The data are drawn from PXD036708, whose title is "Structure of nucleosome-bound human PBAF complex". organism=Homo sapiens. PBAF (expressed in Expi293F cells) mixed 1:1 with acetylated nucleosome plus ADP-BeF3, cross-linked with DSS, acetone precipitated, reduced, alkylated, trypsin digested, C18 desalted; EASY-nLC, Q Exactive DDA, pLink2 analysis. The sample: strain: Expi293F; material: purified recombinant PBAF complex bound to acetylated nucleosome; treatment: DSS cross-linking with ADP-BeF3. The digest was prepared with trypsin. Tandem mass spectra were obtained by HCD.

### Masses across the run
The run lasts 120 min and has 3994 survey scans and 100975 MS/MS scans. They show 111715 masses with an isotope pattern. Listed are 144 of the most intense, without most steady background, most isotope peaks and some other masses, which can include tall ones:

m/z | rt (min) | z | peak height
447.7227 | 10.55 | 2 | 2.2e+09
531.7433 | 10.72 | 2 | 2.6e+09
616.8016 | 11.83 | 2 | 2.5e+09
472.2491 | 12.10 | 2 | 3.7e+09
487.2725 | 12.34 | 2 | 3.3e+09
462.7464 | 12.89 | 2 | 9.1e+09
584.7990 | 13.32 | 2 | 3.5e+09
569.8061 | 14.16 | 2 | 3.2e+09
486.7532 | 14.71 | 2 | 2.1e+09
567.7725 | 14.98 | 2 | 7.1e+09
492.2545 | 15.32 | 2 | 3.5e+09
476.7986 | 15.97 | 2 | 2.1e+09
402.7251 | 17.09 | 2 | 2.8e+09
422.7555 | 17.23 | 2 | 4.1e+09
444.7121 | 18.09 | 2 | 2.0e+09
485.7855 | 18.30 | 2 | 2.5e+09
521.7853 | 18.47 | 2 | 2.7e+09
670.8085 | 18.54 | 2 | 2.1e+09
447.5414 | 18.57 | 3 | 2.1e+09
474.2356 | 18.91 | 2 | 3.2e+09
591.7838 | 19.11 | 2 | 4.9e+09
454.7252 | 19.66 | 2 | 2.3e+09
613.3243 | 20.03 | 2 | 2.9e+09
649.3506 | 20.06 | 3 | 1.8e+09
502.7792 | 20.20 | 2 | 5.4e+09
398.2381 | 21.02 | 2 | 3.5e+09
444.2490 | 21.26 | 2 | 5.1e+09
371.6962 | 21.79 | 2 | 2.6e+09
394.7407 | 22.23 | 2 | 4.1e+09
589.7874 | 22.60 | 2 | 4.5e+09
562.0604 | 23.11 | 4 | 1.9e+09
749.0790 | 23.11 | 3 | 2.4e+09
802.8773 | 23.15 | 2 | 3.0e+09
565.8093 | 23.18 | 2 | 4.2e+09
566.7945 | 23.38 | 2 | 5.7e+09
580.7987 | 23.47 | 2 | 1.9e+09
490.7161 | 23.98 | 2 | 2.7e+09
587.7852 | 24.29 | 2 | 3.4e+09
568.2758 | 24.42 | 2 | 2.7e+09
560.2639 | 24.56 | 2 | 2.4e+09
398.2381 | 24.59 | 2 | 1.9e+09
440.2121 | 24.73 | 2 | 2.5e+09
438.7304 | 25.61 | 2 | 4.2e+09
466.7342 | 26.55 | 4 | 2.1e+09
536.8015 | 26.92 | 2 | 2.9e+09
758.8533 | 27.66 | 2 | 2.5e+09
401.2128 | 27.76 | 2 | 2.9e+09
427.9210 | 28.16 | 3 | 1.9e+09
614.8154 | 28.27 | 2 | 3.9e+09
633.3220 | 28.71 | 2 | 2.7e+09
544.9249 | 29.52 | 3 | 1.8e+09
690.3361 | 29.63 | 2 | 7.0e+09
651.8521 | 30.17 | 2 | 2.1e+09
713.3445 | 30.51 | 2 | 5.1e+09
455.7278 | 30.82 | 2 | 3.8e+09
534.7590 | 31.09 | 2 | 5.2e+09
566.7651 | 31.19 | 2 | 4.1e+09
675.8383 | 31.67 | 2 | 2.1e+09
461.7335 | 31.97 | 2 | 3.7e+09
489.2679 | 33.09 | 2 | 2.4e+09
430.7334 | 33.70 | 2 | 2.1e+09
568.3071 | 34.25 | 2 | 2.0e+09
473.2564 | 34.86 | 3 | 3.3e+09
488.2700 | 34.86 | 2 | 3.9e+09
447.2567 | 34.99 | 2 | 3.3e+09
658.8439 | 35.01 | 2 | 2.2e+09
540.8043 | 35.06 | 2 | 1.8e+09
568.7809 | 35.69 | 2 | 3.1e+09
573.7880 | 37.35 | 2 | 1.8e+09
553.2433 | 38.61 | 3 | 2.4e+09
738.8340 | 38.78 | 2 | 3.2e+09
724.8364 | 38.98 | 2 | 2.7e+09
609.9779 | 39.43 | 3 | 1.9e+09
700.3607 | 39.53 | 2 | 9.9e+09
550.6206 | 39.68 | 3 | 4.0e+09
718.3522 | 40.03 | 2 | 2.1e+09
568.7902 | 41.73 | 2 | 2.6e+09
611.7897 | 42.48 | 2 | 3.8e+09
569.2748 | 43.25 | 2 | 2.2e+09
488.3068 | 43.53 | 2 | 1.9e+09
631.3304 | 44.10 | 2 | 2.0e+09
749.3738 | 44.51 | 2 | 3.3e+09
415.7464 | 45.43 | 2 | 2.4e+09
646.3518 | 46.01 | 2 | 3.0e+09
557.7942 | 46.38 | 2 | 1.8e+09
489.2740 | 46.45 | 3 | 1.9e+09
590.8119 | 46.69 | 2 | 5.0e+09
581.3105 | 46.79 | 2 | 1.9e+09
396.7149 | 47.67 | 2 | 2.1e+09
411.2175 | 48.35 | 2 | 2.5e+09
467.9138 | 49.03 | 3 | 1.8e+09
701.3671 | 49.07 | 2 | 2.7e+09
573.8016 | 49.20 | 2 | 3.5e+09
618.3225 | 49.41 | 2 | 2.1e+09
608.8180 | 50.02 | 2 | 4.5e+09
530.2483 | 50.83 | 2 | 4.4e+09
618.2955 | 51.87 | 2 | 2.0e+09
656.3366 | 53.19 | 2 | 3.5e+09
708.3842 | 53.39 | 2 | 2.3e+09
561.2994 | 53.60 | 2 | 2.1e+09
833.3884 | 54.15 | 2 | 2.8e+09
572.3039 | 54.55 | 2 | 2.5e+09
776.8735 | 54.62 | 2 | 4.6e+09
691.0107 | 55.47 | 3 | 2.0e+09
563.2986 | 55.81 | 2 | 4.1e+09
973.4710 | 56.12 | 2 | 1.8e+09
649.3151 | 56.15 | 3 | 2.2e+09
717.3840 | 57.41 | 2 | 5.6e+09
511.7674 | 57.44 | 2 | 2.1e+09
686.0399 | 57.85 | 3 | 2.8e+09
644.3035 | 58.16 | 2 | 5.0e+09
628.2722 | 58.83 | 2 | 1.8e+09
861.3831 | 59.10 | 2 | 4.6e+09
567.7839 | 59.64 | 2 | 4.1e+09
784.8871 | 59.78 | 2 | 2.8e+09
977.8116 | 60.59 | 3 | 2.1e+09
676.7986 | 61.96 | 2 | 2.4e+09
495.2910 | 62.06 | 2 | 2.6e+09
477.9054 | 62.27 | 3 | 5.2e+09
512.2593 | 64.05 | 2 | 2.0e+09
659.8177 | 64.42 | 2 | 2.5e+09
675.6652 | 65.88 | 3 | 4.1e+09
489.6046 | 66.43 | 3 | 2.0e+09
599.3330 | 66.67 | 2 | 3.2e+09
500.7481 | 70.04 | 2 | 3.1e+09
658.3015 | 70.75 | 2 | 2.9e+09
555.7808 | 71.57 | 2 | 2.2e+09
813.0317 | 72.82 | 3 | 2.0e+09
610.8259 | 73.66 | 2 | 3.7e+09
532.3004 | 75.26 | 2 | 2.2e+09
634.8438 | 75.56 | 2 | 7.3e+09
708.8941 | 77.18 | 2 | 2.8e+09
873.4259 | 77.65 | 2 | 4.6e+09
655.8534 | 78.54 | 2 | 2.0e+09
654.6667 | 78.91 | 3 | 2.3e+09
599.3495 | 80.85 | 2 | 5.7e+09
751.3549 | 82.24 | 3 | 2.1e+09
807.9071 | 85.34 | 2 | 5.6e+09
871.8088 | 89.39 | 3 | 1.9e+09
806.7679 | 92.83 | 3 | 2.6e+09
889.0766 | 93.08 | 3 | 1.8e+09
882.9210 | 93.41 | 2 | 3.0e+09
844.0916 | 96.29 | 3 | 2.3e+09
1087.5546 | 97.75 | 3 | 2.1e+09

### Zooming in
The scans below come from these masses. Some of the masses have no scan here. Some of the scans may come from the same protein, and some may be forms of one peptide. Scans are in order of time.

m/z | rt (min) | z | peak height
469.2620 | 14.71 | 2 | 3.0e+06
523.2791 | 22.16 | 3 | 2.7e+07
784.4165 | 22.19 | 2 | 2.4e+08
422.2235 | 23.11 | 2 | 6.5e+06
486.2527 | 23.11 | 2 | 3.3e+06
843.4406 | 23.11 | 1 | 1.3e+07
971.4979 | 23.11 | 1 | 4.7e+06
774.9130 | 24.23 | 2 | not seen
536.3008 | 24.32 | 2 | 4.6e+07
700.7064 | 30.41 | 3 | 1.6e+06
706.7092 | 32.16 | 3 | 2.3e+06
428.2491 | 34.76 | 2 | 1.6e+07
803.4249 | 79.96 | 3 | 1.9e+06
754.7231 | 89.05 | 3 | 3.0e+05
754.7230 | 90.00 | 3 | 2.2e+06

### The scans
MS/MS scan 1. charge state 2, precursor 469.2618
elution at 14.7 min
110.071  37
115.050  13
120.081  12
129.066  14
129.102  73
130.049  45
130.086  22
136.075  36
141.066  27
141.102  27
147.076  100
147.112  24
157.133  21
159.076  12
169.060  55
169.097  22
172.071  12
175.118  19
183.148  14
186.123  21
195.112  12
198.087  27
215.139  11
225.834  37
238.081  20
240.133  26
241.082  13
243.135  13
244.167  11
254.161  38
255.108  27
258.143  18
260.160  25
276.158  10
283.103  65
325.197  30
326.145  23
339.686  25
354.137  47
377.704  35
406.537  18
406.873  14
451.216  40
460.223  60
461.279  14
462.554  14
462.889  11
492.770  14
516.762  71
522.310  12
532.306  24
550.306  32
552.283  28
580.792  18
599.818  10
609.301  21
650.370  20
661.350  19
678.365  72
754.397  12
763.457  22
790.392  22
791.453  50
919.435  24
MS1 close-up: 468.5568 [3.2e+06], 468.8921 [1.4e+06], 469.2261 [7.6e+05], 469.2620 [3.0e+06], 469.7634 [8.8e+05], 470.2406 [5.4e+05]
Candidate sequences:
1. RPAPQQIQ (98%)
Source protein: SWI/SNF-related matrix-associated actin-dependent regulator of chromatin subfamily D member 1 (SMARCD1, Q96GM5)
Ions assigned:
m/z 147.08: y1
m/z 260.16: y2
m/z 254.16: b2
m/z 325.20: b3
m/z 550.31: b5
m/z 678.37: b6
m/z 339.69: b6^2+
m/z 791.45: b7
m/z 129.07: y1-H2O
m/z 130.05: y1-NH3
m/z 243.14: y2-NH3
m/z 522.31: a5
m/z 650.37: a6
m/z 763.46: a7

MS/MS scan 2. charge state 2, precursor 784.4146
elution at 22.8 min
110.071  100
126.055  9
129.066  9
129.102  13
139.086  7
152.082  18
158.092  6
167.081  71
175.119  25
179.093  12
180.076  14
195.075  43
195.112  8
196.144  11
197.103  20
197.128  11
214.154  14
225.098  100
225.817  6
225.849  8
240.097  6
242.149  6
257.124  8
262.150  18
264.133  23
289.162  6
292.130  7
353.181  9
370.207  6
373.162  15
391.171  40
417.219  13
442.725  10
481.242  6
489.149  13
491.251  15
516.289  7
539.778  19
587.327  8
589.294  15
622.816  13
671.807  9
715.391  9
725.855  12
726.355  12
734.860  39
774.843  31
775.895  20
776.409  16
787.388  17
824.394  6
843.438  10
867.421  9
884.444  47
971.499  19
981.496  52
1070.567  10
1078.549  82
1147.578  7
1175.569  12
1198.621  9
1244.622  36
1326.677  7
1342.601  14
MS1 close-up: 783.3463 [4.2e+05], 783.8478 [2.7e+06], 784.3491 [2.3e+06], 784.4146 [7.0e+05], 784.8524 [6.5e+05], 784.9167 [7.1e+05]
Candidate sequences:
1. QIQQVQQQAVQNR (99%)
Source protein: SWI/SNF-related matrix-associated actin-dependent regulator of chromatin subfamily D member 1 (SMARCD1, Q96GM5)
Ions assigned:
m/z 175.12: y1
m/z 289.16: y2
m/z 417.22: y3
m/z 516.29: y4
m/z 587.33: y5
m/z 715.39: y6
m/z 843.44: y7
m/z 971.50: y8
m/z 1070.57: y9
m/z 1198.62: y10
m/z 1326.68: y11
m/z 242.15: b2
m/z 370.21: b3
m/z 981.50: b8
m/z 158.09: y1-NH3
m/z 353.18: b3-NH3
m/z 481.24: b4-NH3
m/z 214.15: a2
m/z 775.90: prec-NH3^2+

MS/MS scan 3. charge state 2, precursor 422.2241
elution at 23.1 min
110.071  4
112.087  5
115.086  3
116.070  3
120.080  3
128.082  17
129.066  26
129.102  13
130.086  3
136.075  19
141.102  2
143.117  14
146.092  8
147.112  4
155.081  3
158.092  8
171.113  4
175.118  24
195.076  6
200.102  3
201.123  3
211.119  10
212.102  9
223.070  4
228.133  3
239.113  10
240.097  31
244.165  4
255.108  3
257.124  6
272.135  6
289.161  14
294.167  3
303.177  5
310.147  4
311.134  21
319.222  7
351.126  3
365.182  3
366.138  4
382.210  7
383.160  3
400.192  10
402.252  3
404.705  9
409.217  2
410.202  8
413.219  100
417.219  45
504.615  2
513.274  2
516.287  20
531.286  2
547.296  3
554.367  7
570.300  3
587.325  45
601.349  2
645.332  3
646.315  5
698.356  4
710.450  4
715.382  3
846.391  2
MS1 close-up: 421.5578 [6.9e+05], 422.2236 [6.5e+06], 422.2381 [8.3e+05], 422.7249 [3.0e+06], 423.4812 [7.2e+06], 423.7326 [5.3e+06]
Relative to scan 2, the neutral mass is about 724.38 Da lighter. The peaks in common include scan 2's y1, y2, y3, y4, y5 and y6.
Candidate sequences:
1. QQAVQNR (99%)
Source protein: SWI/SNF-related matrix-associated actin-dependent regulator of chromatin subfamily D member 1 (SMARCD1, Q96GM5)
Ions assigned:
m/z 175.12: y1
m/z 289.16: y2
m/z 417.22: y3
m/z 516.29: y4
m/z 587.33: y5
m/z 294.17: y5^2+
m/z 715.38: y6
m/z 257.12: b2
m/z 158.09: y1-NH3
m/z 272.14: y2-NH3
m/z 400.19: y3-NH3
m/z 570.30: y5-NH3
m/z 698.36: y6-NH3
m/z 239.11: b2-H2O
m/z 240.10: b2-NH3
m/z 310.15: b3-H2O
m/z 311.13: b3-NH3
m/z 409.22: b4-H2O
m/z 410.20: b4-NH3
m/z 413.22: prec-H2O^2+
m/z 143.12: int(AV-CO)
m/z 171.11: int(AV)
m/z 200.10: int(QA)
m/z 228.13: int(VQ)
m/z 112.09: immonium R-NH3

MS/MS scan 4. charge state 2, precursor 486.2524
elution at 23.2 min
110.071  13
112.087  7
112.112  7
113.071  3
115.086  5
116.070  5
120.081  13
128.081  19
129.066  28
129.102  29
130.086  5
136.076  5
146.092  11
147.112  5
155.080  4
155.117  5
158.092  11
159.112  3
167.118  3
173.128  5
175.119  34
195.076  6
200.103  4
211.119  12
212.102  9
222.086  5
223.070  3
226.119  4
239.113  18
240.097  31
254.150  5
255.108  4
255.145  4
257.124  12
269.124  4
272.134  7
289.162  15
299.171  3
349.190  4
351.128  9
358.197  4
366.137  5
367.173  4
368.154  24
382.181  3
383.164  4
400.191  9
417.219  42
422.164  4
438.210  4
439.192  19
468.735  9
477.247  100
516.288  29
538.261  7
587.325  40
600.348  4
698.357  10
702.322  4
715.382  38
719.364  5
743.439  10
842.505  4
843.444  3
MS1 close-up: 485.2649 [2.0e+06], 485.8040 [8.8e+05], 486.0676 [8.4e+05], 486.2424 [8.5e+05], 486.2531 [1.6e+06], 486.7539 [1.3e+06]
Compared with scan 3, this peptide measures about 128.06 Da heavier. The two peak together, so the shorter may have broken off the longer in the ion source. Shared peaks include that scan's b2, y1, y2, y3, y4, y5 and y6. Moved by the same mass, divided by the ion's charge: that scan's y5^2+ to 358.20 (y6^2+ here).
Candidate sequences:
1. QQQAVQNR (99%)
Source protein: SWI/SNF-related matrix-associated actin-dependent regulator of chromatin subfamily D member 1 (SMARCD1, Q96GM5)
Ions assigned:
m/z 175.12: y1
m/z 289.16: y2
m/z 417.22: y3
m/z 516.29: y4
m/z 587.33: y5
m/z 715.38: y6
m/z 358.20: y6^2+
m/z 843.44: y7
m/z 257.12: b2
m/z 158.09: y1-NH3
m/z 272.13: y2-NH3
m/z 400.19: y3-NH3
m/z 698.36: y6-NH3
m/z 239.11: b2-H2O
m/z 240.10: b2-NH3
m/z 367.17: b3-H2O
m/z 368.15: b3-NH3
m/z 438.21: b4-H2O
m/z 439.19: b4-NH3
m/z 538.26: b5-NH3
m/z 477.25: prec-H2O^2+
m/z 200.10: int(QA)
m/z 299.17: int(QAV)
m/z 112.09: immonium R-NH3

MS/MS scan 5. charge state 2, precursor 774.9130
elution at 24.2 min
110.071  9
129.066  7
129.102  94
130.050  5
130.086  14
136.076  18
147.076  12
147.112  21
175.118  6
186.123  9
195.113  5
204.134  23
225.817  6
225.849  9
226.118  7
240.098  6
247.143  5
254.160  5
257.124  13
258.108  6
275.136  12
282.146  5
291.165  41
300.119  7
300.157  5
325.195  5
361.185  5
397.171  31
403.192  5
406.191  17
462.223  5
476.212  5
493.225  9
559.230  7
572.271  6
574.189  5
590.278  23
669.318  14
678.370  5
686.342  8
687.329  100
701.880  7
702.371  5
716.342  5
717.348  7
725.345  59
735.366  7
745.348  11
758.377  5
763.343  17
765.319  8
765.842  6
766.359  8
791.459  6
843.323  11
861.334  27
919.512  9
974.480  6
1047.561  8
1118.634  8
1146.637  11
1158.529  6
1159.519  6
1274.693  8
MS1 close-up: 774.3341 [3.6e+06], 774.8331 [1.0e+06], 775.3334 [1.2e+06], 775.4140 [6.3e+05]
Compared with scan 1, the neutral mass is about 611.30 Da heavier. Recurring here: that scan's b2, b3, b6, b7 and y1.
Candidate sequences:
1. RPAPQQIQQVQQQ (90%)
Source protein: SWI/SNF-related matrix-associated actin-dependent regulator of chromatin subfamily D member 1 (SMARCD1, Q96GM5)
Ions assigned:
m/z 147.08: y1
m/z 275.14: y2
m/z 403.19: y3
m/z 758.38: y6
m/z 254.16: b2
m/z 325.20: b3
m/z 678.37: b6
m/z 791.46: b7
m/z 919.51: b8
m/z 1047.56: b9
m/z 1146.64: b10
m/z 1274.69: b11
m/z 701.88: b12^2+
m/z 129.07: y1-H2O
m/z 130.05: y1-NH3
m/z 257.12: y2-H2O
m/z 258.11: y2-NH3
m/z 1118.63: a10

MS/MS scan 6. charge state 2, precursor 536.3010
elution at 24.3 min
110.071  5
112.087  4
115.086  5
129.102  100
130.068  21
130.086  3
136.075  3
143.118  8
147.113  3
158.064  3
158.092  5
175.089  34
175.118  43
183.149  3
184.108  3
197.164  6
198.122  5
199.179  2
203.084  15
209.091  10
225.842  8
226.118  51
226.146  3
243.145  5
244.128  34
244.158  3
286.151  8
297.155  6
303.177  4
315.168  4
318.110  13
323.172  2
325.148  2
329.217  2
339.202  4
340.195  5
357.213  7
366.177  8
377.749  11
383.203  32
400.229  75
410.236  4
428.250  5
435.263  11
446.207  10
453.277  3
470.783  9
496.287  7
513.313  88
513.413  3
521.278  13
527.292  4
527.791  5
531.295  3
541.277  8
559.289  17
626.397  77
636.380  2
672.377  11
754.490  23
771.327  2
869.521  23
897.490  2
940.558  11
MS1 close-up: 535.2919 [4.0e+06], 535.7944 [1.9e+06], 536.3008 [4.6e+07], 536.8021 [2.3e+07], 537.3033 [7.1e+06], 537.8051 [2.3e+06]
Candidate sequences:
1. MADKILPQR (99%)
Source protein: SWI/SNF-related matrix-associated actin-dependent regulator of chromatin subfamily D member 1 (SMARCD1, Q96GM5) (or a close relative)
Ions assigned:
m/z 175.12: y1
m/z 303.18: y2
m/z 400.23: y3
m/z 513.31: y4
m/z 626.40: y5
m/z 754.49: y6
m/z 377.75: y6^2+
m/z 869.52: y7
m/z 435.26: y7^2+
m/z 940.56: y8
m/z 470.78: y8^2+
m/z 203.08: b2
m/z 318.11: b3
m/z 446.21: b4
m/z 559.29: b5
m/z 672.38: b6
m/z 897.49: b8
m/z 158.09: y1-NH3
m/z 286.15: y2-NH3
m/z 383.20: y3-NH3
m/z 496.29: y4-NH3
m/z 541.28: b5-H2O
m/z 175.09: a2
m/z 531.30: a5
m/z 527.29: prec-H2O^2+
m/z 527.79: prec-NH3^2+
m/z 198.12: int(PQ-CO)
m/z 226.12: int(PQ)
m/z 244.13: int(DK)
m/z 315.17: int(ADK)
m/z 339.20: int(LPQ)
m/z 357.21: int(DKI)
m/z 428.25: int(ADKI)
m/z 112.09: immonium R-NH3

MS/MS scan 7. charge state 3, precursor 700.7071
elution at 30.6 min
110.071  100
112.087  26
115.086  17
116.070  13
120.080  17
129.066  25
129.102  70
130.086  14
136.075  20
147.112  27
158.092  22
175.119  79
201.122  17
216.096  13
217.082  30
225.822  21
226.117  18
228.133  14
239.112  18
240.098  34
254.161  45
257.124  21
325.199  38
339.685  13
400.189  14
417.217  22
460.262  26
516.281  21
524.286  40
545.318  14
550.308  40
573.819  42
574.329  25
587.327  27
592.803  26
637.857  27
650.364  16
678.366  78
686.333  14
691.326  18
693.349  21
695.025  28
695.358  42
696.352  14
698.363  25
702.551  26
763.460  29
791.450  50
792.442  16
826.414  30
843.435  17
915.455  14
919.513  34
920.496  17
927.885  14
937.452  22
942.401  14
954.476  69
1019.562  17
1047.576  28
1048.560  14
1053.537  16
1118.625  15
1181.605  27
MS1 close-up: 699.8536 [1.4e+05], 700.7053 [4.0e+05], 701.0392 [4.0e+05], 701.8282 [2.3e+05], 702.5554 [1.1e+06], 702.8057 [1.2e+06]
Candidate sequences:
1. RPAPQQIQQVQ(-17.03)QQAVQNR (35%)
2. RPAPQQIQQVQQQ(-17.03)AVQNR (30%)
3. RPAPQQIQQVQQ(-17.03)QAVQNR (10%)
Too few site-determining ions to place the modification firmly.
Source protein: SWI/SNF-related matrix-associated actin-dependent regulator of chromatin subfamily D member 1 (SMARCD1, Q96GM5), if the peptide is right
Ions assigned under the best match:
m/z 175.12: y1
m/z 417.22: y3
m/z 516.28: y4
m/z 587.33: y5
m/z 843.44: y7
m/z 954.48: y8
m/z 1053.54: y9
m/z 1181.61: y10
m/z 254.16: b2
m/z 325.20: b3
m/z 550.31: b5
m/z 678.37: b6
m/z 339.69: b6^2+
m/z 791.45: b7
m/z 919.51: b8
m/z 460.26: b8^2+
m/z 1047.58: b9
m/z 524.29: b9^2+
m/z 573.82: b10^2+
m/z 158.09: y1-NH3
m/z 400.19: y3-NH3
m/z 698.36: y6-NH3
m/z 826.41: y7-NH3
m/z 937.45: y8-NH3
m/z 915.46: y16-NH3^2+
m/z 763.46: a7
m/z 695.03: prec-NH3^3+
m/z 226.12: int(PQ)
m/z 228.13: int(QV)
m/z 240.10: int(Q(-17.03)Q)
m/z 257.12: int(QQ)
m/z 112.09: immonium R-NH3
m/z 695.36: prec-NH3^3+ M+1

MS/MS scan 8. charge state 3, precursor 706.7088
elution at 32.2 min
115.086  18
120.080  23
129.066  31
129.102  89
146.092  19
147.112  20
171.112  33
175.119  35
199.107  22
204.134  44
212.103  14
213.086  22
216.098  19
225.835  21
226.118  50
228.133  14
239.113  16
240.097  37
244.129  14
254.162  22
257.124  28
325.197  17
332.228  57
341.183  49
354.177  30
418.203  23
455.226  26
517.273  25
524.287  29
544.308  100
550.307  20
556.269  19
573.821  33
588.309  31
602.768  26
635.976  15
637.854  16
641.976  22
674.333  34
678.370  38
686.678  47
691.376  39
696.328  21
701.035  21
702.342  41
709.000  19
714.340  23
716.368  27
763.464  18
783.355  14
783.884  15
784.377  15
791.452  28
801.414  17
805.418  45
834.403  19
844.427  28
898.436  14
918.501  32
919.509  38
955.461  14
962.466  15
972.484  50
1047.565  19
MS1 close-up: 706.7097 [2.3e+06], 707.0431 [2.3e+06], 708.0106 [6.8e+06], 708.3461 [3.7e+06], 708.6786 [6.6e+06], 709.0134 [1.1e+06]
Compared with scan 5, the neutral mass is about 569.29 Da heavier. Recurring here: that scan's b2, b3, b6, b7, b8 and b9. Shifted by that mass: scan 5's y1 to 716.37 (y6 here), y2 to 844.43 (y7 here), y3 to 972.48 (y8 here).
Candidate sequences:
1. RPAPQQIQQVQQQAVQN(+0.98)R (95%)
2. RPAPQQIQQVQQQAVQ(+0.98)NR (5%)
Too few site-determining ions to place the modification firmly.
Source protein: SWI/SNF-related matrix-associated actin-dependent regulator of chromatin subfamily D member 1 (SMARCD1, Q96GM5)
Ions assigned under the best match:
m/z 175.12: y1
m/z 418.20: y3
m/z 517.27: y4
m/z 588.31: y5
m/z 716.37: y6
m/z 844.43: y7
m/z 972.48: y8
m/z 254.16: b2
m/z 325.20: b3
m/z 550.31: b5
m/z 678.37: b6
m/z 791.45: b7
m/z 919.51: b8
m/z 1047.57: b9
m/z 524.29: b9^2+
m/z 573.82: b10^2+
m/z 637.85: b11^2+
m/z 955.46: y8-NH3
m/z 701.04: prec-NH3^3+
m/z 354.18: int(PQQ)

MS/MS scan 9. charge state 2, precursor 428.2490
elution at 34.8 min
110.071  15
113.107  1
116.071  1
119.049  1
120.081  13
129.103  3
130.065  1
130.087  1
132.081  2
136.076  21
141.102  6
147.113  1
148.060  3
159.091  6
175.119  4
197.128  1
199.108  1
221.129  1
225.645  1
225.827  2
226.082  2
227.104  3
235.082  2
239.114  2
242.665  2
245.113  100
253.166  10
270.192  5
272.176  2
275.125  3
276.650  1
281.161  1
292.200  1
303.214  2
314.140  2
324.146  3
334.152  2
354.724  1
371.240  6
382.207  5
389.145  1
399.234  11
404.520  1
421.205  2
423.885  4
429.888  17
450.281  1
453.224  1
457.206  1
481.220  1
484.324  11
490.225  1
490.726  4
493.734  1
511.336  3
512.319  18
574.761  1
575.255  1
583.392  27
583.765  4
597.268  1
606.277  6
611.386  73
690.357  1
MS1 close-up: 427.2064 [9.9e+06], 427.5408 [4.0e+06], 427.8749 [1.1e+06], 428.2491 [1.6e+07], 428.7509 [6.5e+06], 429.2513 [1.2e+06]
Candidate sequences:
1. IRELVPE (95%)
Source protein: SWI/SNF-related matrix-associated actin-dependent regulator of chromatin subfamily D member 1 (SMARCD1, Q96GM5) (or a close relative)
Ions assigned:
m/z 148.06: y1
m/z 245.11: y2
m/z 270.19: b2
m/z 399.23: b3
m/z 512.32: b4
m/z 611.39: b5
m/z 354.72: b6^2+
m/z 227.10: y2-H2O
m/z 253.17: b2-NH3
m/z 382.21: b3-NH3
m/z 371.24: a3
m/z 484.32: a4
m/z 583.39: a5
m/z 197.13: int(VP)

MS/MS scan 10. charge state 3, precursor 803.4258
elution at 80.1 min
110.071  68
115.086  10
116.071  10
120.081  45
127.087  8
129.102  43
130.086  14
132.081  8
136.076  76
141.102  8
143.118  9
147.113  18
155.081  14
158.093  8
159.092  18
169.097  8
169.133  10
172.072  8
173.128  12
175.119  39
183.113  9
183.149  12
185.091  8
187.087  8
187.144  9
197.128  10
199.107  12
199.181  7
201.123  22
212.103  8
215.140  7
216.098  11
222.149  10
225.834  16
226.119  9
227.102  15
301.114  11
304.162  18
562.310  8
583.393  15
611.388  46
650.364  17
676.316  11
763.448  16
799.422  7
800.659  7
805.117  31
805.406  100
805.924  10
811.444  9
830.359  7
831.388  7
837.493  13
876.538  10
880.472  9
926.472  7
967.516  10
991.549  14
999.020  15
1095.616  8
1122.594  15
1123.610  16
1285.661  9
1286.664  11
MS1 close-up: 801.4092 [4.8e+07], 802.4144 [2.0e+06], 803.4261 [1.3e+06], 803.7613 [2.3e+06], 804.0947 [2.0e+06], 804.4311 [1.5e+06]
Candidate sequences:
1. IRELVPESQAYMDLLAFERK (90%)
Source protein: SWI/SNF-related matrix-associated actin-dependent regulator of chromatin subfamily D member 1 (SMARCD1, Q96GM5) (or a close relative)
Ions assigned:
m/z 147.11: y1
m/z 650.36: y5
m/z 763.45: y6
m/z 876.54: y7
m/z 991.55: y8
m/z 1122.59: y9
m/z 1285.66: y10
m/z 611.39: b5
m/z 837.49: b7
m/z 1123.61: b10
m/z 562.31: b10^2+
m/z 1286.66: b11
m/z 129.10: y1-H2O
m/z 130.09: y1-NH3
m/z 127.09: b2-NH3^2+
m/z 583.39: a5
m/z 1095.62: a10
m/z 120.08: immonium F
m/z 136.08: immonium Y

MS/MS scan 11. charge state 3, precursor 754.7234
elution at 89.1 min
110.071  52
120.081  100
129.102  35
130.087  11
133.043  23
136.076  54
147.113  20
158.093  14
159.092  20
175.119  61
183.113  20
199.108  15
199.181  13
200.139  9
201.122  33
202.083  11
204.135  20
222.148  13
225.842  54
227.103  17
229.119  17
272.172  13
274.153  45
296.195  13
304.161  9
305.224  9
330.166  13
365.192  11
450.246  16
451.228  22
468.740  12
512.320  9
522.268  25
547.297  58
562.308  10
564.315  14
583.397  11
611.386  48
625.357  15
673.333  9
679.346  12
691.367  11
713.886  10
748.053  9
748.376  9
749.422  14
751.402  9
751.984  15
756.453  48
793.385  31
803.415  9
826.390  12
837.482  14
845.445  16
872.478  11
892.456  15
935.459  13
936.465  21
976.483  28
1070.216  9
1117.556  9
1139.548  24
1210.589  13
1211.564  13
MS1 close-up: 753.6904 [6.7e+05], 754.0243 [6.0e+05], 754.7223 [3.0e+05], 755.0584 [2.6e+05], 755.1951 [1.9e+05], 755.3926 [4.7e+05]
Against scan 10, the neutral mass is about 146.11 Da lighter. Shared peaks include that scan's b5, b7 and b10^2+. Moved by the same mass: that scan's y8 to 845.45 (y7 here), y9 to 976.48 (y8 here), y10 to 1139.55 (y9 here).
Candidate sequences:
1. IRELVPESQAYMD(-18.01)LLAFER (85%)
Source protein: SWI/SNF-related matrix-associated actin-dependent regulator of chromatin subfamily D member 1 (SMARCD1, Q96GM5) (or a close relative)
Ions assigned:
m/z 175.12: y1
m/z 304.16: y2
m/z 451.23: y3
m/z 522.27: y4
m/z 845.45: y7
m/z 976.48: y8
m/z 1139.55: y9
m/z 1210.59: y10
m/z 826.39: y14^2+
m/z 512.32: b4
m/z 611.39: b5
m/z 837.48: b7
m/z 562.31: b10^2+
m/z 158.09: y1-NH3
m/z 120.08: immonium F
m/z 136.08: immonium Y

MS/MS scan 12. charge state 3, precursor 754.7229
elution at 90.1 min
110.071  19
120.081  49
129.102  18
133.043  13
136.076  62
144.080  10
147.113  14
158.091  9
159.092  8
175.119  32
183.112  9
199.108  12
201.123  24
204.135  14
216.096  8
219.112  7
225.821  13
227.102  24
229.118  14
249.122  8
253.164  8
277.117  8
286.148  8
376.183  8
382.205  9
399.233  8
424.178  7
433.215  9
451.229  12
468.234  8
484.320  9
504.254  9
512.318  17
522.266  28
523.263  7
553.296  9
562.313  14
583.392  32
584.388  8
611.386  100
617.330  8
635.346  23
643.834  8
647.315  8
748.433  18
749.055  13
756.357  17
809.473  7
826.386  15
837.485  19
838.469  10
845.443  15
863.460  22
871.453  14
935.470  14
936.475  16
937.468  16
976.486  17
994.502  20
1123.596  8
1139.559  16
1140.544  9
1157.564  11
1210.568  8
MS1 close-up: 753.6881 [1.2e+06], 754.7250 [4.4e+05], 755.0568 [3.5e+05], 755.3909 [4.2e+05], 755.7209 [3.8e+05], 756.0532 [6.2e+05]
Same precursor as scan 11. The peaks in common include that scan's b10^2+, y1, y3, y4, y7, y8, y9 and y14^2+.
Candidate sequences:
1. IRELVPESQAYMD(-18.01)LLAFER (65%)
2. IRELVPES(-18.01)QAYMDLLAFER (20%)
Too few site-determining ions to place the modification firmly.
Source protein: SWI/SNF-related matrix-associated actin-dependent regulator of chromatin subfamily D member 1 (SMARCD1, Q96GM5) (or a close relative)
Ions assigned under the best match:
m/z 175.12: y1
m/z 451.23: y3
m/z 522.27: y4
m/z 635.35: y5
m/z 748.43: y6
m/z 845.44: y7
m/z 976.49: y8
m/z 1139.56: y9
m/z 826.39: y14^2+
m/z 399.23: b3
m/z 512.32: b4
m/z 611.39: b5
m/z 837.49: b7
m/z 1123.60: b10
m/z 562.31: b10^2+
m/z 643.83: b11^2+
m/z 158.09: y1-NH3
m/z 286.15: y2-H2O
m/z 433.22: y3-H2O
m/z 504.25: y4-H2O
m/z 617.33: y5-H2O
m/z 253.16: b2-NH3
m/z 382.21: b3-NH3
m/z 553.30: b10-H2O^2+
m/z 484.32: a4
m/z 583.39: a5
m/z 749.06: prec-NH3^3+
m/z 199.11: int(PE-CO)
m/z 216.10: int(SQ)
m/z 219.11: int(AF)
m/z 227.10: int(PE)
m/z 249.12: int(FE-CO)
m/z 277.12: int(FE)
m/z 120.08: immonium F
m/z 136.08: immonium Y

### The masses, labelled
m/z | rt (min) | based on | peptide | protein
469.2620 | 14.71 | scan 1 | RPAPQQIQ | SMARCD1
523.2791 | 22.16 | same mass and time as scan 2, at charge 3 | QIQQVQQQAVQNR | SMARCD1
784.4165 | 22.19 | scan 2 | QIQQVQQQAVQNR | SMARCD1
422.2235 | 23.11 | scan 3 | QQAVQNR | SMARCD1
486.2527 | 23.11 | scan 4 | QQQAVQNR | SMARCD1
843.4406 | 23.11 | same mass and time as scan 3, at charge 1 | QQAVQNR | SMARCD1
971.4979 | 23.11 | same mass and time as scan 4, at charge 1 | QQQAVQNR | SMARCD1
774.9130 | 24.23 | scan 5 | RPAPQQIQQVQQQ | SMARCD1
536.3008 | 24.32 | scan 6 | MADKILPQR | SMARCD1 (or a close relative)
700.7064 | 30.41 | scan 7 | RPAPQQIQQVQ(-17.03)QQAVQNR (only a guess) | SMARCD1, if the peptide is right
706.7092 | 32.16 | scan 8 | RPAPQQIQQVQQQAVQN(+0.98)R (site uncertain) | SMARCD1
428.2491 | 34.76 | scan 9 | IRELVPE | SMARCD1 (or a close relative)
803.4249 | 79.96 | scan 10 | IRELVPESQAYMDLLAFERK | SMARCD1 (or a close relative)
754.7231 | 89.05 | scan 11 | IRELVPESQAYMD(-18.01)LLAFER | SMARCD1 (or a close relative)
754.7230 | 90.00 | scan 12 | IRELVPESQAYMD(-18.01)LLAFER (site uncertain) | SMARCD1 (or a close relative)

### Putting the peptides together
- Scans 1, 2, 3, 4, 5, 6, 8, 9, 10, 11 and 12: 10 peptides of SWI/SNF-related matrix-associated actin-dependent regulator of chromatin subfamily D member 1 (SMARCD1, Q96GM5). These scans cover residues 102-119 and 128-156 of its 515 residues. 4 of the peptides could also come from a close relative. Scan 7 may belong here too.